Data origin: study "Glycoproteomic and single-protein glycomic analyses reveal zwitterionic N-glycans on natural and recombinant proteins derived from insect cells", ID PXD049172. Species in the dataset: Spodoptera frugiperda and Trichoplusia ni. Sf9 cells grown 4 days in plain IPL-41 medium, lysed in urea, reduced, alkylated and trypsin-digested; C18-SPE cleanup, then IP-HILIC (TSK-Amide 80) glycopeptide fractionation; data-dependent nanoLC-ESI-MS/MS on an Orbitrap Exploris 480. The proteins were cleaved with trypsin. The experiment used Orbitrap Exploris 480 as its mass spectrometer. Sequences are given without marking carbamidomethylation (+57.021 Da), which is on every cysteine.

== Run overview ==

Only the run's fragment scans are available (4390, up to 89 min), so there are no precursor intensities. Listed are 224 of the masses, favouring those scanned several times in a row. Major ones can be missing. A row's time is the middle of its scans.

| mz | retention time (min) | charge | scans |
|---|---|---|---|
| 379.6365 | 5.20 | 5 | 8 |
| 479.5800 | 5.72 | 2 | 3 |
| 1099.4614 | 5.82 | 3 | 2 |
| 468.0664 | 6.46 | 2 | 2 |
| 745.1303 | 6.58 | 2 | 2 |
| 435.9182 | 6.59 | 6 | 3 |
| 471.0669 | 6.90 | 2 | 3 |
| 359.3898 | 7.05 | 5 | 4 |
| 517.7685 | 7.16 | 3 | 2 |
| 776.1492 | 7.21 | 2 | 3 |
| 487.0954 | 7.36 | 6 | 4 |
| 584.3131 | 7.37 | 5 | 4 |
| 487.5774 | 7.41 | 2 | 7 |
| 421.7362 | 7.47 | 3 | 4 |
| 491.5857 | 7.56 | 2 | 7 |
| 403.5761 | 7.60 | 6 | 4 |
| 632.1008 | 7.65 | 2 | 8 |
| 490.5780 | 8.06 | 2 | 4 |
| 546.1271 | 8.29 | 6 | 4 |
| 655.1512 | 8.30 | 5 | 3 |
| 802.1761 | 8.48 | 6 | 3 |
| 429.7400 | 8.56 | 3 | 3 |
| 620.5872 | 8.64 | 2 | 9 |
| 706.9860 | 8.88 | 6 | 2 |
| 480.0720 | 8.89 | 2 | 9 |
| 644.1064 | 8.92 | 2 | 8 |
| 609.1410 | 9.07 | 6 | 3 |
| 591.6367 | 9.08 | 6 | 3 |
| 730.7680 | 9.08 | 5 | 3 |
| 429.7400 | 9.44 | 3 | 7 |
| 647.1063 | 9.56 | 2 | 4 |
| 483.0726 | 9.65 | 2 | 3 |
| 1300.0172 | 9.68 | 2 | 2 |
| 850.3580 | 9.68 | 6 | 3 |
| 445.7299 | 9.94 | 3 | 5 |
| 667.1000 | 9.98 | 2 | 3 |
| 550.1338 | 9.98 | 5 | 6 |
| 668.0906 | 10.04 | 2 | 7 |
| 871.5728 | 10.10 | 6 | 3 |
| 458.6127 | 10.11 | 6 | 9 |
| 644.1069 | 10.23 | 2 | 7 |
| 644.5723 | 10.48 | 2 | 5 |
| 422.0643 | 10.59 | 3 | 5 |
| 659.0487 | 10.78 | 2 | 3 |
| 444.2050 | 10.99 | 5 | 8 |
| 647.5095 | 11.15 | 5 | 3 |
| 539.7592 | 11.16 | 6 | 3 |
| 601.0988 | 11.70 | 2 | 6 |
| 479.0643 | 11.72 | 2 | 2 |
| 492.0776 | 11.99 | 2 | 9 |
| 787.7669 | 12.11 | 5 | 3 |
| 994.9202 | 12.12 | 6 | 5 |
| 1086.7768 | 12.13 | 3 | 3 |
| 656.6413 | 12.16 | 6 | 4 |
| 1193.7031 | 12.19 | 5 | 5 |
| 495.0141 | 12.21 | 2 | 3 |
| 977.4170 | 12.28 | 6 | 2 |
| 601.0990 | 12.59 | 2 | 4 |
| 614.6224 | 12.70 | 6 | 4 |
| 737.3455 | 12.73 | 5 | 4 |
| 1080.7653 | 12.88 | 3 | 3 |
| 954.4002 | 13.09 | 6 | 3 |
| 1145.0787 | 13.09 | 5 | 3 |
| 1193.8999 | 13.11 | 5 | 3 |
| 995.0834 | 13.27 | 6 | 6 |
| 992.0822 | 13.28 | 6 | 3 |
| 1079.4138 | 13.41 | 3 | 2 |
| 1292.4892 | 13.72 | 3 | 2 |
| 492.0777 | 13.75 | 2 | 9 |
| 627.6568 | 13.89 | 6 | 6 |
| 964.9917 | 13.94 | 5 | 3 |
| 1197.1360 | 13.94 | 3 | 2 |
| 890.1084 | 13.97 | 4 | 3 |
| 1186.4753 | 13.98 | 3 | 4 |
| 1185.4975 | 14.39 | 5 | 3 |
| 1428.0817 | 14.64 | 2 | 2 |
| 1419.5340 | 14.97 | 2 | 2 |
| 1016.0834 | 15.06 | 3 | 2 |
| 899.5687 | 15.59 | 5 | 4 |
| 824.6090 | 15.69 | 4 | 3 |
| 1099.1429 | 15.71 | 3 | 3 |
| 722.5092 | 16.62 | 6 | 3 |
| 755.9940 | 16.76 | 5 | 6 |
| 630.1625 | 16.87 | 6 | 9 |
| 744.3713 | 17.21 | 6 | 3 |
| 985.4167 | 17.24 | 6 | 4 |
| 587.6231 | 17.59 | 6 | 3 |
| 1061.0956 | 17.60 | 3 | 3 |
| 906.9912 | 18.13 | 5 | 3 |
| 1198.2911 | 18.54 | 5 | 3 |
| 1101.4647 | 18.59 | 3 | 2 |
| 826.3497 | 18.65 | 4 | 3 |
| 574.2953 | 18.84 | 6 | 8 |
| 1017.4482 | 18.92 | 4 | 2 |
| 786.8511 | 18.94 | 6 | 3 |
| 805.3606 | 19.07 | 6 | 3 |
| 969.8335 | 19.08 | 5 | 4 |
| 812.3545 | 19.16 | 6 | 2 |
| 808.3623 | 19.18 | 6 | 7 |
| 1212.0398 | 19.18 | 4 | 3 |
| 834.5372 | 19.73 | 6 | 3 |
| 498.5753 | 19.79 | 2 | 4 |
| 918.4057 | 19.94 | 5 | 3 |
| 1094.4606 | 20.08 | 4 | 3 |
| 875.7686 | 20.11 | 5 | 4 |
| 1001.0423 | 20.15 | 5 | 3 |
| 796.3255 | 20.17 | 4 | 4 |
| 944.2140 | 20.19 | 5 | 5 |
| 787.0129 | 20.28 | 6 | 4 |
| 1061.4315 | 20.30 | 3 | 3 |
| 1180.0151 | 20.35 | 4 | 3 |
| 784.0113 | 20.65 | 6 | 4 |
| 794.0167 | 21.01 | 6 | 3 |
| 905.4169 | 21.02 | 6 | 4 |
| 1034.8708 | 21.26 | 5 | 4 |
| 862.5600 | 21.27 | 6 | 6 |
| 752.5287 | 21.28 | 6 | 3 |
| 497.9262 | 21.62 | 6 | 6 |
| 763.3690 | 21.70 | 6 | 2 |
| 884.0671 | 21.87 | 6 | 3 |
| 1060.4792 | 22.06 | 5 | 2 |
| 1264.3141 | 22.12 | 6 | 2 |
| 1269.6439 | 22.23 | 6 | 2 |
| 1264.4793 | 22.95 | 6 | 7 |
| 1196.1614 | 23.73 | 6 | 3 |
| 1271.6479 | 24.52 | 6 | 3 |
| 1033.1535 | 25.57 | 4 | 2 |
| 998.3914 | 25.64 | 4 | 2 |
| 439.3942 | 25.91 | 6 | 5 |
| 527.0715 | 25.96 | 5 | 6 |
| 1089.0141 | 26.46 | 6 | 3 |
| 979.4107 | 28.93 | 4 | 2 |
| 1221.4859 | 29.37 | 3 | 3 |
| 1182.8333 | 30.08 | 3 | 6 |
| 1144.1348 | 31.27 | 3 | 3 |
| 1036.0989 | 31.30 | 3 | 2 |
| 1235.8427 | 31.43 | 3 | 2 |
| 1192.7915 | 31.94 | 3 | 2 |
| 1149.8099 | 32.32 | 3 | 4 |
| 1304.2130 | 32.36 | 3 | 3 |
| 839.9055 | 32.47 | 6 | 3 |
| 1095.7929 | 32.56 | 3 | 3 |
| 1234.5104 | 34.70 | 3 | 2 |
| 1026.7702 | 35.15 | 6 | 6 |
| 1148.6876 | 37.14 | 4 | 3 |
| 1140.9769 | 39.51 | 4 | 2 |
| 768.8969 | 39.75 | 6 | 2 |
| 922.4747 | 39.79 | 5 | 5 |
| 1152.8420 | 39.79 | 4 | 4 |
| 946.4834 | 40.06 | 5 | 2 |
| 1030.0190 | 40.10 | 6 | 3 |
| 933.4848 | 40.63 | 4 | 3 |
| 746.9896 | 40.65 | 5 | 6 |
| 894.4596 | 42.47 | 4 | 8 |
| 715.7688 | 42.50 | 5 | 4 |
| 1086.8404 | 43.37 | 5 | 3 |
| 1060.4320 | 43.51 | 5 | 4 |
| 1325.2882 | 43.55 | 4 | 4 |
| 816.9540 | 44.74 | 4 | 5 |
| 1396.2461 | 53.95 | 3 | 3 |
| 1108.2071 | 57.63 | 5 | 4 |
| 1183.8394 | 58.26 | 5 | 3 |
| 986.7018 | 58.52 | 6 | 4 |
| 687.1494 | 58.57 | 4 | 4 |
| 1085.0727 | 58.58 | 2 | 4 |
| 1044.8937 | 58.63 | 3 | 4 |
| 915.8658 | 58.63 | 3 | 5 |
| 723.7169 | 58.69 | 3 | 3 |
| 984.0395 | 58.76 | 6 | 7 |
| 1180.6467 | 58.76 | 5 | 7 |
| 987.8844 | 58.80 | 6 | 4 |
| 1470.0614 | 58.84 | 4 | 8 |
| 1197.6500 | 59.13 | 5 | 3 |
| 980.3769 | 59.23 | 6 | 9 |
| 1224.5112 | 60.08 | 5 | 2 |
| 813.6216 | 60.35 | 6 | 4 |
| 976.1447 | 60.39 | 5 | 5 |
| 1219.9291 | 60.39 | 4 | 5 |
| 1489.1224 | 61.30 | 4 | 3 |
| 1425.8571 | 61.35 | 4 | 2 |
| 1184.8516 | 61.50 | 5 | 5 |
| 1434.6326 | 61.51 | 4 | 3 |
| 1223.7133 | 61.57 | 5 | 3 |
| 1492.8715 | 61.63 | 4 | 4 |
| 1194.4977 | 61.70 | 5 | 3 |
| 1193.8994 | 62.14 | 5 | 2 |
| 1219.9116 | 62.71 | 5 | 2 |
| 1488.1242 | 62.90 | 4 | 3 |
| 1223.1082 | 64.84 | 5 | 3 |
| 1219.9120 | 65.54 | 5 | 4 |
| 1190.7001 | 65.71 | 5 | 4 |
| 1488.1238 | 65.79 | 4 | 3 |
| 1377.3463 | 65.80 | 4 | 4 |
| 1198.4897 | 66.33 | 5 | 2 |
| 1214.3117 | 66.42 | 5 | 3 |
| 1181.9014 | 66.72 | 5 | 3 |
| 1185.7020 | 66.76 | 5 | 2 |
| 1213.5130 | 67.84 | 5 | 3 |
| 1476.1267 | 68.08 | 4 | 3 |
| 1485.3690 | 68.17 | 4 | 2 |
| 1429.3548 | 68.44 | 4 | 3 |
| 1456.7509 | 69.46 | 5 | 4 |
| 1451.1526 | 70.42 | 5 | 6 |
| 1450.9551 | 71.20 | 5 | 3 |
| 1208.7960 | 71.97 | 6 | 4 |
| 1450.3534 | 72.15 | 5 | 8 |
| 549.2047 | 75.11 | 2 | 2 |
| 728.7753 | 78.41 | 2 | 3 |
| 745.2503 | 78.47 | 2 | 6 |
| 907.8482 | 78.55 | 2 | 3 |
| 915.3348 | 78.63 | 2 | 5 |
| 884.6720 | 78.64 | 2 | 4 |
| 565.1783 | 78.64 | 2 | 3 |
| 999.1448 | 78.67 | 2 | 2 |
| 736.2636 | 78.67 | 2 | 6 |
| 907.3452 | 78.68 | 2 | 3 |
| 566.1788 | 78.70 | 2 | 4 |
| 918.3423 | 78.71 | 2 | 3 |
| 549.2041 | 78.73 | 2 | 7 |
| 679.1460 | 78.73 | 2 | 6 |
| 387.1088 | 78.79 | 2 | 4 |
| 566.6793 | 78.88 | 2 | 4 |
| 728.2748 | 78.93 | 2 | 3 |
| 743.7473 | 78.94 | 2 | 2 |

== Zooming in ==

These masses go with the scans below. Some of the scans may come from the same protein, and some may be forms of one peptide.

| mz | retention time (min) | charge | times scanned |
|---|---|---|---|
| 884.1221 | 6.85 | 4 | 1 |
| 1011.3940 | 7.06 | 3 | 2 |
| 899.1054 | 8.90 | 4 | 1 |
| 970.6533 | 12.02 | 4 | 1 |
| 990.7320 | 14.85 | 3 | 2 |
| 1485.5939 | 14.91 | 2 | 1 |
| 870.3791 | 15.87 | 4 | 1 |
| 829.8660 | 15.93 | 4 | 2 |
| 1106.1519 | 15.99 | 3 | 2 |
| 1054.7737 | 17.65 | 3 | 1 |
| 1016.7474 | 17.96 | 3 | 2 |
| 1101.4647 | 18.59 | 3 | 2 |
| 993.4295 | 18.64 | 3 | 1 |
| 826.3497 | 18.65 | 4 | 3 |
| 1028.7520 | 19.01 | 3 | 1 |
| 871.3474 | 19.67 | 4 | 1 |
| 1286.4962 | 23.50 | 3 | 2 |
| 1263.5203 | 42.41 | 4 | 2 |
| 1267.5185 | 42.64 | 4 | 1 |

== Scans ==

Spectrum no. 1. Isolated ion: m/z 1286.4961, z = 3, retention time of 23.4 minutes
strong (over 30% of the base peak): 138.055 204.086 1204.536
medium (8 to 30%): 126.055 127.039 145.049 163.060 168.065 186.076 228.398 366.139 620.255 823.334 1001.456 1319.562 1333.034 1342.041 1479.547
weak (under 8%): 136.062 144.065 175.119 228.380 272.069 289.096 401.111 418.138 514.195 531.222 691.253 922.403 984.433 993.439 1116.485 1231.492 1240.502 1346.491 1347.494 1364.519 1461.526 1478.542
Putative IDs: unassigned

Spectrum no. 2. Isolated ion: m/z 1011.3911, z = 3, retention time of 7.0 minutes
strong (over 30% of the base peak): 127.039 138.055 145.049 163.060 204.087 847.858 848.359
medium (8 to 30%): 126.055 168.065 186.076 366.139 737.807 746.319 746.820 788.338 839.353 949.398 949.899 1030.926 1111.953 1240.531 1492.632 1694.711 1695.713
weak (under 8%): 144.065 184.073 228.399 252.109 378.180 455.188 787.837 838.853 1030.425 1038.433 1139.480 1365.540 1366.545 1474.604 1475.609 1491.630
Putative IDs:
- HN[+1540.5285]TTGSNCELCAK - 90%
Source protein: Laminin subunit gamma-1 (LOC118261874, A0A9R0CTG2)
What each peak is: [(138.055, "HexNAc fragment oxonium"), (144.065, "HexNAc fragment oxonium"), (168.065, "HexNAc-2H2O oxonium"), (186.076, "HexNAc-H2O oxonium"), (204.087, "HexNAc oxonium"), (252.109, "b2"), (366.139, "HexHexNAc oxonium"), (378.180, "y3"), (746.319, "Y0²⁺"), (746.820, "Y0²⁺ 13C"), (847.858, "Y1²⁺"), (848.359, "Y1²⁺ 13C"), (949.398, "Y2²⁺"), (949.899, "Y2²⁺ 13C"), (1030.425, "Y3²⁺"), (1030.926, "Y3²⁺ 13C"), (1038.433, "y9"), (1139.480, "y10"), (1240.531, "y11"), (1491.630, "Y0"), (1492.632, "Y0 13C"), (1694.711, "Y1"), (1695.713, "Y1 13C")]

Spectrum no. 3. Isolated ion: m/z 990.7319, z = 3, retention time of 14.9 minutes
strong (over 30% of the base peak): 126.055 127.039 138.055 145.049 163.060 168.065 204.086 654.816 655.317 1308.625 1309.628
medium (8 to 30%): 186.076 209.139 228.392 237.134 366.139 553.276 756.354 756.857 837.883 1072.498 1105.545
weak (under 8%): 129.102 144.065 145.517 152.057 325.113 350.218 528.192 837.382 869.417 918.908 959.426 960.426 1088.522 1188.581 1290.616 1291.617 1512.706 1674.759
Putative IDs:
- HVICTSFN[+1864.6342]K - 90%
Source protein: Integrin alpha-PS1 isoform X1 (LOC118268865, A0A9R0D4A8)
What each peak is: [(129.102, "y1-H2O"), (138.055, "HexNAc fragment oxonium"), (144.065, "HexNAc fragment oxonium"), (168.065, "HexNAc-2H2O oxonium"), (186.076, "HexNAc-H2O oxonium"), (204.086, "HexNAc oxonium"), (209.139, "a2"), (237.134, "b2"), (350.218, "b3"), (366.139, "HexHexNAc oxonium"), (528.192, "Hex2HexNAc oxonium"), (553.276, "Y0²⁺"), (654.816, "Y1²⁺"), (655.317, "Y1²⁺ 13C"), (756.354, "Y2²⁺"), (756.857, "Y2²⁺ 13C"), (837.382, "Y3²⁺"), (837.883, "Y3²⁺ 13C"), (869.417, "y7"), (959.426, "b8"), (1105.545, "Y0"), (1308.625, "Y1"), (1309.628, "Y1 13C")]

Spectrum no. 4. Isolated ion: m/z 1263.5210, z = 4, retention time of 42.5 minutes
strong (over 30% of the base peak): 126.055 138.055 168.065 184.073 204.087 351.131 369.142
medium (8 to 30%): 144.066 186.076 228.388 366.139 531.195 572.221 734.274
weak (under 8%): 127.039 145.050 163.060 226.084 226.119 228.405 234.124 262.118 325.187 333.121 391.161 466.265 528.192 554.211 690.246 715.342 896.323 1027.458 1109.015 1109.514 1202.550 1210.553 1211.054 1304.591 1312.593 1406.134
Putative IDs: unassigned

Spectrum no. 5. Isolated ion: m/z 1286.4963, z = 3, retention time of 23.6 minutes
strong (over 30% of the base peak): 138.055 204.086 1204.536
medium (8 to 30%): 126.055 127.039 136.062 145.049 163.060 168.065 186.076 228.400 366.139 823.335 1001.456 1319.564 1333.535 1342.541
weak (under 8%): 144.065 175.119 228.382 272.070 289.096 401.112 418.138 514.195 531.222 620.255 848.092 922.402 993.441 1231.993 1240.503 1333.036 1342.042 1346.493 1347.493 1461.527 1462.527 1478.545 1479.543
Putative IDs: unknown

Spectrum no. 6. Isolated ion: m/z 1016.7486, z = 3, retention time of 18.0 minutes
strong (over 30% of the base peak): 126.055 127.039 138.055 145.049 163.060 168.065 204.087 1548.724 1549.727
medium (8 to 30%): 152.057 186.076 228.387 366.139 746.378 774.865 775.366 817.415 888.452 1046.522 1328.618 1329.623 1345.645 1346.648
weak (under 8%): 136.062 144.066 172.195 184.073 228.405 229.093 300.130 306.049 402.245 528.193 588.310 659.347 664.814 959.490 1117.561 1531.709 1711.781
Putative IDs:
- NN[+1702.5813]ASAAASAADNLR - 90%
Source protein: Protein tweety homolog (LOC118264131, A0A9R0F688)
What each peak is: [(138.055, "HexNAc fragment oxonium"), (144.066, "HexNAc fragment oxonium"), (168.065, "HexNAc-2H2O oxonium"), (186.076, "HexNAc-H2O oxonium"), (204.087, "HexNAc oxonium"), (229.093, "b2"), (300.130, "b3"), (366.139, "HexHexNAc oxonium"), (402.245, "y3"), (528.193, "Hex2HexNAc oxonium"), (588.310, "y5"), (659.347, "y6"), (746.378, "y7"), (774.865, "Y1²⁺"), (775.366, "Y1²⁺ 13C"), (817.415, "y8"), (888.452, "y9"), (959.490, "y10"), (1046.522, "y11"), (1117.561, "y12"), (1345.645, "Y0"), (1346.648, "Y0 13C"), (1548.724, "Y1"), (1549.727, "Y1 13C")]

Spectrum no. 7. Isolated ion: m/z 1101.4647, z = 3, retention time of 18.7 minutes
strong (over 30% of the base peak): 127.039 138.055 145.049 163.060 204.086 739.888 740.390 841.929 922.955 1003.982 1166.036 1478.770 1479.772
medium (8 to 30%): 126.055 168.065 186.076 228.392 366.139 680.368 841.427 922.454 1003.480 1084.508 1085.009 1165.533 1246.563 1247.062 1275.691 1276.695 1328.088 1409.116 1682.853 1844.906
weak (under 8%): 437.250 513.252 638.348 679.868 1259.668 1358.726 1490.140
Putative IDs:
- SLVHLN[+2026.6870]VSHNR - 90%
Source protein: SFRICE_018658 (SFRICE_018658, A0A2H1WDY9)
What each peak is: [(138.055, "HexNAc fragment oxonium"), (168.065, "HexNAc-2H2O oxonium"), (186.076, "HexNAc-H2O oxonium"), (204.086, "HexNAc oxonium"), (366.139, "HexHexNAc oxonium"), (437.250, "b4"), (513.252, "y4"), (638.348, "Y0²⁺"), (739.888, "Y1²⁺"), (740.390, "Y1²⁺ 13C"), (841.427, "Y2²⁺"), (841.929, "Y2²⁺ 13C"), (922.454, "Y3²⁺"), (922.955, "Y3²⁺ 13C"), (1003.480, "Y4²⁺"), (1003.982, "Y4²⁺ 13C"), (1084.508, "Y5²⁺"), (1085.009, "Y5²⁺ 13C"), (1275.691, "Y0"), (1276.695, "Y0 13C"), (1478.770, "Y1"), (1479.772, "Y1 13C")]

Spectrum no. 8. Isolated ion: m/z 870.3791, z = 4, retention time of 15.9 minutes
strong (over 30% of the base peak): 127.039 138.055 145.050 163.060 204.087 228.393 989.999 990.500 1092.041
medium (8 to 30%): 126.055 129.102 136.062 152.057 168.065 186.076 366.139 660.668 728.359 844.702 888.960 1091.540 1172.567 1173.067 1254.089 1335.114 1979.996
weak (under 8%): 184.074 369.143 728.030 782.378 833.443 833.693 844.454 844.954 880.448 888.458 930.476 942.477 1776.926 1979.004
Putative IDs: unidentified

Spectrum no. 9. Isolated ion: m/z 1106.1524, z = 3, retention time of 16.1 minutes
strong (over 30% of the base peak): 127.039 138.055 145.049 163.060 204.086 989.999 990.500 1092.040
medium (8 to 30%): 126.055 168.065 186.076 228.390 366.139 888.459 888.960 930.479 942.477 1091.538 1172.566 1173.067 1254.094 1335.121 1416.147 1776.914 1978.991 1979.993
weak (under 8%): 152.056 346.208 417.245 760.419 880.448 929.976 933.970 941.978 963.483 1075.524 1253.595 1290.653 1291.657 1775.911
Putative IDs:
- SKGN[+1540.5285]VSKAEDTIEAAQK - 90%
Source protein: Laminin subunit gamma-1 (LOC118261874, A0A9R0CTG2)
What each peak is: [(138.055, "HexNAc fragment oxonium"), (168.065, "HexNAc-2H2O oxonium"), (186.076, "HexNAc-H2O oxonium"), (204.086, "HexNAc oxonium"), (346.208, "y3"), (366.139, "HexHexNAc oxonium"), (417.245, "y4"), (760.419, "y7"), (888.459, "Y0²⁺"), (888.960, "Y0²⁺ 13C"), (989.999, "Y1²⁺"), (990.500, "Y1²⁺ 13C"), (1075.524, "y10"), (1091.538, "Y2²⁺"), (1092.040, "Y2²⁺ 13C"), (1172.566, "Y3²⁺"), (1173.067, "Y3²⁺ 13C"), (1253.595, "Y4²⁺"), (1290.653, "y12"), (1291.657, "y12 13C"), (1775.911, "Y0"), (1776.914, "Y0 13C"), (1978.991, "Y1"), (1979.993, "Y1 13C")]

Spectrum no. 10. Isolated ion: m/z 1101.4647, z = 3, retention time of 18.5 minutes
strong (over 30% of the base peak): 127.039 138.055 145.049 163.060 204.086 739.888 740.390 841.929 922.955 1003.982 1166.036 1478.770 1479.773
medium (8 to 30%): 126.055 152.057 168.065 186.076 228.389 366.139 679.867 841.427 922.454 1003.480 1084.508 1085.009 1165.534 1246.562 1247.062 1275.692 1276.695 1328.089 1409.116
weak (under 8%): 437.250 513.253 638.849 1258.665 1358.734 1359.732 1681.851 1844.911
Putative IDs:
- SLVHLN[+2026.6870]VSHNR - 90%
Source protein: SFRICE_018658 (SFRICE_018658, A0A2H1WDY9)
What each peak is: [(138.055, "HexNAc fragment oxonium"), (168.065, "HexNAc-2H2O oxonium"), (186.076, "HexNAc-H2O oxonium"), (204.086, "HexNAc oxonium"), (366.139, "HexHexNAc oxonium"), (437.250, "b4"), (513.253, "y4"), (739.888, "Y1²⁺"), (740.390, "Y1²⁺ 13C"), (841.427, "Y2²⁺"), (841.929, "Y2²⁺ 13C"), (922.454, "Y3²⁺"), (922.955, "Y3²⁺ 13C"), (1003.480, "Y4²⁺"), (1003.982, "Y4²⁺ 13C"), (1084.508, "Y5²⁺"), (1275.692, "Y0"), (1276.695, "Y0 13C"), (1478.770, "Y1"), (1479.773, "Y1 13C"), (1681.851, "Y2")]

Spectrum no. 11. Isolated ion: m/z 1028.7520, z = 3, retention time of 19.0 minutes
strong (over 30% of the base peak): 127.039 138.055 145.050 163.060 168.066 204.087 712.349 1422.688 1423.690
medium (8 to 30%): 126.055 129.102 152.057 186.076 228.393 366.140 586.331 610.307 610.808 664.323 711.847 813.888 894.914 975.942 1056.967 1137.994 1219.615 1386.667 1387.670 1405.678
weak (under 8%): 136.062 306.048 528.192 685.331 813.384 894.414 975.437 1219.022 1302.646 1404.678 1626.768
Putative IDs: unknown

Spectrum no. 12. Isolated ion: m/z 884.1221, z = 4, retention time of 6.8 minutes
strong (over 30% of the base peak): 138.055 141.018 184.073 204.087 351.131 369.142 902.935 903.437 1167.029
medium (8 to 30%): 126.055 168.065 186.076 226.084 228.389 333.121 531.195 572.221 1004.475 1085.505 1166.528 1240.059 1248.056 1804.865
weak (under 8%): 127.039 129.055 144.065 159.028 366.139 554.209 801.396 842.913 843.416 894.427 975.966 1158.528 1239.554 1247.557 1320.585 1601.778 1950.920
Putative IDs: none found

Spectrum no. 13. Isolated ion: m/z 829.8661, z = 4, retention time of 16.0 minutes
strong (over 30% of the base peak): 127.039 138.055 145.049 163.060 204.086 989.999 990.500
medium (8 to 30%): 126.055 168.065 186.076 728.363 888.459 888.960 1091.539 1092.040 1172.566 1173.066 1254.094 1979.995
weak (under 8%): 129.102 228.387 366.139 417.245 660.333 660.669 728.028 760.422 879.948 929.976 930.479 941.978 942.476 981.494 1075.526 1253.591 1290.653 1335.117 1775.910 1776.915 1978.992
Putative IDs:
- SKGN[+1540.5285]VSKAEDTIEAAQK - 90%
Source protein: Laminin subunit gamma-1 (LOC118261874, A0A9R0CTG2)
What each peak is: [(129.102, "y1-H2O"), (138.055, "HexNAc fragment oxonium"), (168.065, "HexNAc-2H2O oxonium"), (186.076, "HexNAc-H2O oxonium"), (204.086, "HexNAc oxonium"), (366.139, "HexHexNAc oxonium"), (417.245, "y4"), (660.333, "Y1³⁺"), (660.669, "Y1³⁺ 13C"), (728.028, "Y2³⁺"), (728.363, "Y2³⁺ 13C"), (760.422, "y7"), (888.459, "Y0²⁺"), (888.960, "Y0²⁺ 13C"), (989.999, "Y1²⁺"), (990.500, "Y1²⁺ 13C"), (1075.526, "y10"), (1091.539, "Y2²⁺"), (1092.040, "Y2²⁺ 13C"), (1172.566, "Y3²⁺"), (1173.066, "Y3²⁺ 13C"), (1253.591, "Y4²⁺"), (1254.094, "Y4²⁺ 13C"), (1290.653, "y12"), (1775.910, "Y0"), (1776.915, "Y0 13C"), (1978.992, "Y1"), (1979.995, "Y1 13C")]

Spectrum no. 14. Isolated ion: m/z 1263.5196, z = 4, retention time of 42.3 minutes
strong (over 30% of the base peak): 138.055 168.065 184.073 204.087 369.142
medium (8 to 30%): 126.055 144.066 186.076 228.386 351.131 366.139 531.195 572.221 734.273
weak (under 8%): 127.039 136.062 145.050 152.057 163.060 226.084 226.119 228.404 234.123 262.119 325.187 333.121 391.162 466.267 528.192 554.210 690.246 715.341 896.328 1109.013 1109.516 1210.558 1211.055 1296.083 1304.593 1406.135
Putative IDs: unidentified

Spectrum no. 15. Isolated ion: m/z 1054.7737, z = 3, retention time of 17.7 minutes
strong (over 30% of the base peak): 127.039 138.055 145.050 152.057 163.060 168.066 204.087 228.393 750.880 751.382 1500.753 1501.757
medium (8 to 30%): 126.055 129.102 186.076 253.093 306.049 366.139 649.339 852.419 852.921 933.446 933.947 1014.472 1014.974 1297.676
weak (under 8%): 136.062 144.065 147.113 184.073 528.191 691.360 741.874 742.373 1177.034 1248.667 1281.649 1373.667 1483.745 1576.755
Putative IDs:
- HDVELTN[+1864.6342]QTLK - 90%
Source protein: Laminin subunit gamma-1 (LOC118261874, A0A9R0CTG2)
What each peak is: [(129.102, "y1-H2O"), (138.055, "HexNAc fragment oxonium"), (144.065, "HexNAc fragment oxonium"), (147.113, "y1"), (168.066, "HexNAc-2H2O oxonium"), (186.076, "HexNAc-H2O oxonium"), (204.087, "HexNAc oxonium"), (253.093, "b2"), (366.139, "HexHexNAc oxonium"), (528.191, "Hex2HexNAc oxonium"), (649.339, "Y0²⁺"), (750.880, "Y1²⁺"), (751.382, "Y1²⁺ 13C"), (852.419, "Y2²⁺"), (852.921, "Y2²⁺ 13C"), (933.446, "Y3²⁺"), (933.947, "Y3²⁺ 13C"), (1014.472, "Y4²⁺"), (1014.974, "Y4²⁺ 13C"), (1297.676, "Y0"), (1500.753, "Y1"), (1501.757, "Y1 13C")]

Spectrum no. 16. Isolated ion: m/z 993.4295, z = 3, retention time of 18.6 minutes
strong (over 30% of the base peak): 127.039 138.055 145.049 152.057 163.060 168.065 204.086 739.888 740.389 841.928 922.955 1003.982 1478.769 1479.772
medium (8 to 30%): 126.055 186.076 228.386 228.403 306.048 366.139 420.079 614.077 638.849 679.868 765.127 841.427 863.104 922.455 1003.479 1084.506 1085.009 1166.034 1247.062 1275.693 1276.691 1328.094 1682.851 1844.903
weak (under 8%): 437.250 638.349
Putative IDs: unassigned

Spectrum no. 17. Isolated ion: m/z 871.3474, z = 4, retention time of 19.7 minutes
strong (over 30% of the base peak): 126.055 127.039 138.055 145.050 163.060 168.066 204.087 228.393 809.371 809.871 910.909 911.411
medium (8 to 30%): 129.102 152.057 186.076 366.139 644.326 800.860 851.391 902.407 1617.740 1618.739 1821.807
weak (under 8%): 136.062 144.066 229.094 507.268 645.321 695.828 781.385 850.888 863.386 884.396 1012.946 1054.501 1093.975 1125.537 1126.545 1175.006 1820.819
Putative IDs:
- N[+1864.6342]NTYACLHHFANR - 90%
Source protein: N-acetylglucosamine-6-sulfatase isoform X1 (LOC118274981, A0A9R0EXE2)
What each peak is: [(138.055, "HexNAc fragment oxonium"), (144.066, "HexNAc fragment oxonium"), (168.066, "HexNAc-2H2O oxonium"), (186.076, "HexNAc-H2O oxonium"), (204.087, "HexNAc oxonium"), (229.094, "b2"), (366.139, "HexHexNAc oxonium"), (507.268, "y4"), (644.326, "y5"), (781.385, "y6"), (809.371, "Y0²⁺"), (809.871, "Y0²⁺ 13C"), (910.909, "Y1²⁺"), (1054.501, "y8"), (1125.537, "y9"), (1126.545, "y9 13C"), (1617.740, "Y0"), (1618.739, "Y0 13C"), (1820.819, "Y1"), (1821.807, "Y1 13C")]

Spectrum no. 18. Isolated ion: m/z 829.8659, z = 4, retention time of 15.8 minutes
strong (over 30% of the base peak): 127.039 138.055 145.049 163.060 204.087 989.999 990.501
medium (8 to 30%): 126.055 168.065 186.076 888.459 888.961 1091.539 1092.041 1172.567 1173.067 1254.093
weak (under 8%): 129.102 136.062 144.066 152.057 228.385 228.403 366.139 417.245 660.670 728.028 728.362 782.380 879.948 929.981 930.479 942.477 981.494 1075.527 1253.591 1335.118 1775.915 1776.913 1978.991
Putative IDs: unassigned

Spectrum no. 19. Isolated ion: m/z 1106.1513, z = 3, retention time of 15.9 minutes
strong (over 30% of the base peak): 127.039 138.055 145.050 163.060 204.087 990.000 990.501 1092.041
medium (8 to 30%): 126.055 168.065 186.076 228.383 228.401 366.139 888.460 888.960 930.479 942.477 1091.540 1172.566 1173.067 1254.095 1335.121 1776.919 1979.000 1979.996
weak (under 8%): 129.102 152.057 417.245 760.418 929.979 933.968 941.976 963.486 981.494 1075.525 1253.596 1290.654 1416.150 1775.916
Putative IDs:
- SKGN[+1540.5285]VSKAEDTIEAAQK - 90%
Source protein: Laminin subunit gamma-1 (LOC118261874, A0A9R0CTG2)
What each peak is: [(129.102, "y1-H2O"), (138.055, "HexNAc fragment oxonium"), (168.065, "HexNAc-2H2O oxonium"), (186.076, "HexNAc-H2O oxonium"), (204.087, "HexNAc oxonium"), (366.139, "HexHexNAc oxonium"), (417.245, "y4"), (760.418, "y7"), (888.460, "Y0²⁺"), (888.960, "Y0²⁺ 13C"), (990.000, "Y1²⁺"), (990.501, "Y1²⁺ 13C"), (1075.525, "y10"), (1091.540, "Y2²⁺"), (1092.041, "Y2²⁺ 13C"), (1172.566, "Y3²⁺"), (1173.067, "Y3²⁺ 13C"), (1253.596, "Y4²⁺"), (1290.654, "y12"), (1775.916, "Y0"), (1776.919, "Y0 13C"), (1979.000, "Y1"), (1979.996, "Y1 13C")]

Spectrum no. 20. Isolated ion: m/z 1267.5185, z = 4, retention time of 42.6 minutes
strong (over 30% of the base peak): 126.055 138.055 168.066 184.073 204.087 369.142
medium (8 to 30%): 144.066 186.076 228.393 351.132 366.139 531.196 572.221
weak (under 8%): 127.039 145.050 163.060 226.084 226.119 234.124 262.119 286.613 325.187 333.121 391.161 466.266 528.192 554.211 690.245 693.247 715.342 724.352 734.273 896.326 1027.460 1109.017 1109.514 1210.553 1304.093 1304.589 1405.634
Putative IDs: no reliable match

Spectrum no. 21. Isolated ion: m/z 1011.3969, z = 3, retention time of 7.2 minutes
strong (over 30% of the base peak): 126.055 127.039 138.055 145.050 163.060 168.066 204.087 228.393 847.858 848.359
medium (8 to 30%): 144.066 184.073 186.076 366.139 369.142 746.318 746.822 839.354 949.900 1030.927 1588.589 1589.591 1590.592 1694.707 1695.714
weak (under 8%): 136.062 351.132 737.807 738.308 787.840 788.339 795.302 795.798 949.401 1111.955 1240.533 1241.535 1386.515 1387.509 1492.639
Putative IDs: unassigned

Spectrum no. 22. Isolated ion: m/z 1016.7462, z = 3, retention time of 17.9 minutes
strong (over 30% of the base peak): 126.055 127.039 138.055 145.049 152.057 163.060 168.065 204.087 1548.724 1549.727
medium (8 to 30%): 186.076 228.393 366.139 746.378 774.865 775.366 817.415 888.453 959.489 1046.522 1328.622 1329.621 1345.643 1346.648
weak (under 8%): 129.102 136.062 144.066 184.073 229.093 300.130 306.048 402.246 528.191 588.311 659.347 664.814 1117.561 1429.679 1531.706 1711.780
Putative IDs:
- NN[+1702.5813]ASAAASAADNLR - 90%
Source protein: Protein tweety homolog (LOC118264131, A0A9R0F688)
What each peak is: [(138.055, "HexNAc fragment oxonium"), (144.066, "HexNAc fragment oxonium"), (168.065, "HexNAc-2H2O oxonium"), (186.076, "HexNAc-H2O oxonium"), (204.087, "HexNAc oxonium"), (229.093, "b2"), (300.130, "b3"), (366.139, "HexHexNAc oxonium"), (402.246, "y3"), (528.191, "Hex2HexNAc oxonium"), (588.311, "y5"), (659.347, "y6"), (746.378, "y7"), (774.865, "Y1²⁺"), (775.366, "Y1²⁺ 13C"), (817.415, "y8"), (888.453, "y9"), (959.489, "y10"), (1046.522, "y11"), (1117.561, "y12"), (1345.643, "Y0"), (1346.648, "Y0 13C"), (1548.724, "Y1"), (1549.727, "Y1 13C")]

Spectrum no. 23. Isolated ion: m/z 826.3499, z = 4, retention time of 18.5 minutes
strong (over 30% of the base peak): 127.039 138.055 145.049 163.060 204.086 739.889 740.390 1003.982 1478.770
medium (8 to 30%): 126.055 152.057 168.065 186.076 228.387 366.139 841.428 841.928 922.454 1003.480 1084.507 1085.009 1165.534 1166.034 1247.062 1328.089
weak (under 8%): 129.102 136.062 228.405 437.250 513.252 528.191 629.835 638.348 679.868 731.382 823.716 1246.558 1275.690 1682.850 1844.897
Putative IDs:
- SLVHLN[+2026.6870]VSHNR - 90%
Source protein: SFRICE_018658 (SFRICE_018658, A0A2H1WDY9)
What each peak is: [(138.055, "HexNAc fragment oxonium"), (168.065, "HexNAc-2H2O oxonium"), (186.076, "HexNAc-H2O oxonium"), (204.086, "HexNAc oxonium"), (366.139, "HexHexNAc oxonium"), (437.250, "b4"), (513.252, "y4"), (528.191, "Hex2HexNAc oxonium"), (638.348, "Y0²⁺"), (739.889, "Y1²⁺"), (740.390, "Y1²⁺ 13C"), (841.428, "Y2²⁺"), (841.928, "Y2²⁺ 13C"), (922.454, "Y3²⁺"), (1003.480, "Y4²⁺"), (1003.982, "Y4²⁺ 13C"), (1084.507, "Y5²⁺"), (1085.009, "Y5²⁺ 13C"), (1275.690, "Y0"), (1478.770, "Y1")]

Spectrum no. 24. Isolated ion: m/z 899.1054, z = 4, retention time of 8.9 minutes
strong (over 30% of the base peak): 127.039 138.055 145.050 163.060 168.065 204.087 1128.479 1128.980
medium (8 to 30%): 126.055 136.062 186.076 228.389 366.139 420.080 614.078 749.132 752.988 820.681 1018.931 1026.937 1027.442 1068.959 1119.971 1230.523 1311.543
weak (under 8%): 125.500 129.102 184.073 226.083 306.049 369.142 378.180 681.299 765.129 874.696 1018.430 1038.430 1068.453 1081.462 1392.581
Putative IDs: unknown

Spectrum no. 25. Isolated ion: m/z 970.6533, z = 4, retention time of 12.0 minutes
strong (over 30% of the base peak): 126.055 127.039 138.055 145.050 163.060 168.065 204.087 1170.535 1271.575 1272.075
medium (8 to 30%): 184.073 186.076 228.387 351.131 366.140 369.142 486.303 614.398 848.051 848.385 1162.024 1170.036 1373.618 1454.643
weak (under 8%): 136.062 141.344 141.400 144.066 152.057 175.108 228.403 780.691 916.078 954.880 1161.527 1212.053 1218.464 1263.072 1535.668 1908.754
Putative IDs: unidentified

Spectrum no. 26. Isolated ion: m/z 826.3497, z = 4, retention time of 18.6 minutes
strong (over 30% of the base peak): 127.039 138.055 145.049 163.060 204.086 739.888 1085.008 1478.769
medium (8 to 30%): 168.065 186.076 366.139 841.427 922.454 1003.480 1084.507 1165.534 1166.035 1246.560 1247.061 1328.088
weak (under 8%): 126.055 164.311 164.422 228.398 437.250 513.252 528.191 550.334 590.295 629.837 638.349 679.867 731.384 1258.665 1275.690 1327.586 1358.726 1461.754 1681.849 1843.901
Putative IDs:
- SLVHLN[+2026.6870]VSHNR - 90%
Source protein: SFRICE_018658 (SFRICE_018658, A0A2H1WDY9)
What each peak is: [(138.055, "HexNAc fragment oxonium"), (168.065, "HexNAc-2H2O oxonium"), (186.076, "HexNAc-H2O oxonium"), (204.086, "HexNAc oxonium"), (366.139, "HexHexNAc oxonium"), (437.250, "b4"), (513.252, "y4"), (528.191, "Hex2HexNAc oxonium"), (550.334, "b5"), (638.349, "Y0²⁺"), (739.888, "Y1²⁺"), (841.427, "Y2²⁺"), (922.454, "Y3²⁺"), (1003.480, "Y4²⁺"), (1084.507, "Y5²⁺"), (1085.008, "Y5²⁺ 13C"), (1275.690, "Y0"), (1478.769, "Y1"), (1681.849, "Y2"), (1843.901, "Y3")]

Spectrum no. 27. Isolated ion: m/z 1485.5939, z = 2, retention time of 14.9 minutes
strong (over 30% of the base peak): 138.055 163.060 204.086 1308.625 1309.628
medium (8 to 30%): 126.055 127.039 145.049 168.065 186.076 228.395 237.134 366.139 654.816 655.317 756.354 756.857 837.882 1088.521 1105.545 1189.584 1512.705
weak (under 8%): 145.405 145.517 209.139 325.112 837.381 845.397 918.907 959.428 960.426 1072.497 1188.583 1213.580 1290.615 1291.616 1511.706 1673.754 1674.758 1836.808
Putative IDs:
- HVICTSFN[+1864.6342]K - 90%
Source protein: Integrin alpha-PS1 isoform X1 (LOC118268865, A0A9R0D4A8)
What each peak is: [(138.055, "HexNAc fragment oxonium"), (168.065, "HexNAc-2H2O oxonium"), (186.076, "HexNAc-H2O oxonium"), (204.086, "HexNAc oxonium"), (209.139, "a2"), (237.134, "b2"), (366.139, "HexHexNAc oxonium"), (654.816, "Y1²⁺"), (655.317, "Y1²⁺ 13C"), (756.354, "Y2²⁺"), (756.857, "Y2²⁺ 13C"), (837.381, "Y3²⁺"), (837.882, "Y3²⁺ 13C"), (845.397, "b7"), (959.428, "b8"), (1105.545, "Y0"), (1308.625, "Y1"), (1309.628, "Y1 13C"), (1511.706, "Y2"), (1512.705, "Y2 13C"), (1673.754, "Y3"), (1674.758, "Y3 13C")]

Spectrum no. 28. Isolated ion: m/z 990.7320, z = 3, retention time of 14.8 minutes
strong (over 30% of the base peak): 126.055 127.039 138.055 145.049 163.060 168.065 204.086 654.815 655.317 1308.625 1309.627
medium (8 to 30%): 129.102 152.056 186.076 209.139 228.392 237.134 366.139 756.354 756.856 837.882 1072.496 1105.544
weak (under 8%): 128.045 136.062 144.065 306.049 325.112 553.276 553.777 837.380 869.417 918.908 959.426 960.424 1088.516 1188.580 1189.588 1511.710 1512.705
Putative IDs:
- HVICTSFN[+1864.6342]K - 90%
Source protein: Integrin alpha-PS1 isoform X1 (LOC118268865, A0A9R0D4A8)
What each peak is: [(129.102, "y1-H2O"), (138.055, "HexNAc fragment oxonium"), (144.065, "HexNAc fragment oxonium"), (168.065, "HexNAc-2H2O oxonium"), (186.076, "HexNAc-H2O oxonium"), (204.086, "HexNAc oxonium"), (209.139, "a2"), (237.134, "b2"), (366.139, "HexHexNAc oxonium"), (553.276, "Y0²⁺"), (553.777, "Y0²⁺ 13C"), (654.815, "Y1²⁺"), (655.317, "Y1²⁺ 13C"), (756.354, "Y2²⁺"), (756.856, "Y2²⁺ 13C"), (837.380, "Y3²⁺"), (837.882, "Y3²⁺ 13C"), (869.417, "y7"), (959.426, "b8"), (1105.544, "Y0"), (1308.625, "Y1"), (1309.627, "Y1 13C"), (1511.710, "Y2"), (1512.705, "Y2 13C")]

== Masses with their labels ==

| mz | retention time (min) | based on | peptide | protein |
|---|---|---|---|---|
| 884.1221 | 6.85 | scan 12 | unlabelled | - |
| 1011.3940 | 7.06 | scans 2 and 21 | HN[+1540.5285]TTGSNCELCAK | Laminin subunit gamma-1 (A0A9R0CTG2) |
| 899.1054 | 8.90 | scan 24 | unlabelled | - |
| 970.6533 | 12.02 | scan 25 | unlabelled | - |
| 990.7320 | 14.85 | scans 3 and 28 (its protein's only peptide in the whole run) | HVICTSFN[+1864.6342]K | Integrin alpha-PS1 isoform X1 (A0A9R0D4A8) (rests on one peptide) |
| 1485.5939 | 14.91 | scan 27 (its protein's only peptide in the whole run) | HVICTSFN[+1864.6342]K | Integrin alpha-PS1 isoform X1 (A0A9R0D4A8) (rests on one peptide) |
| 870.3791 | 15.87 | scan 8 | unlabelled | - |
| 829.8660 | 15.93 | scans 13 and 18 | SKGN[+1540.5285]VSKAEDTIEAAQK | Laminin subunit gamma-1 (A0A9R0CTG2) |
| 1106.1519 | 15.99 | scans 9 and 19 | SKGN[+1540.5285]VSKAEDTIEAAQK | Laminin subunit gamma-1 (A0A9R0CTG2) |
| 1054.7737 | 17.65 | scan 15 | HDVELTN[+1864.6342]QTLK | Laminin subunit gamma-1 (A0A9R0CTG2) |
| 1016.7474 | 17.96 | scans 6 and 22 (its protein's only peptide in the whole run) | NN[+1702.5813]ASAAASAADNLR | Protein tweety homolog (A0A9R0F688) (rests on one peptide) |
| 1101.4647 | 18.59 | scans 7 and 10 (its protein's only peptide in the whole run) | SLVHLN[+2026.6870]VSHNR | SFRICE_018658 (A0A2H1WDY9) (rests on one peptide) |
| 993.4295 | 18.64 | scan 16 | unlabelled | - |
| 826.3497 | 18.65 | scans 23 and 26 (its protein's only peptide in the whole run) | SLVHLN[+2026.6870]VSHNR | SFRICE_018658 (A0A2H1WDY9) (rests on one peptide) |
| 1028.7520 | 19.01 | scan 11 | unlabelled | - |
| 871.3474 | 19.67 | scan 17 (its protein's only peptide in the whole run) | N[+1864.6342]NTYACLHHFANR | N-acetylglucosamine-6-sulfatase isoform X1 (A0A9R0EXE2) (rests on one peptide) |
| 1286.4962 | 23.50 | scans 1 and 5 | unlabelled | - |
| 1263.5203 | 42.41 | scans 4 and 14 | unlabelled | - |
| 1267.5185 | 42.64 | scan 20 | unlabelled | - |

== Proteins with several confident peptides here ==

- Scans 2, 9, 13, 15 and 19: 3 peptides of Laminin subunit gamma-1 (LOC118261874, A0A9R0CTG2). These scans cover residues 747-759, 1141-1157 and 1368-1378 of its 1637 residues.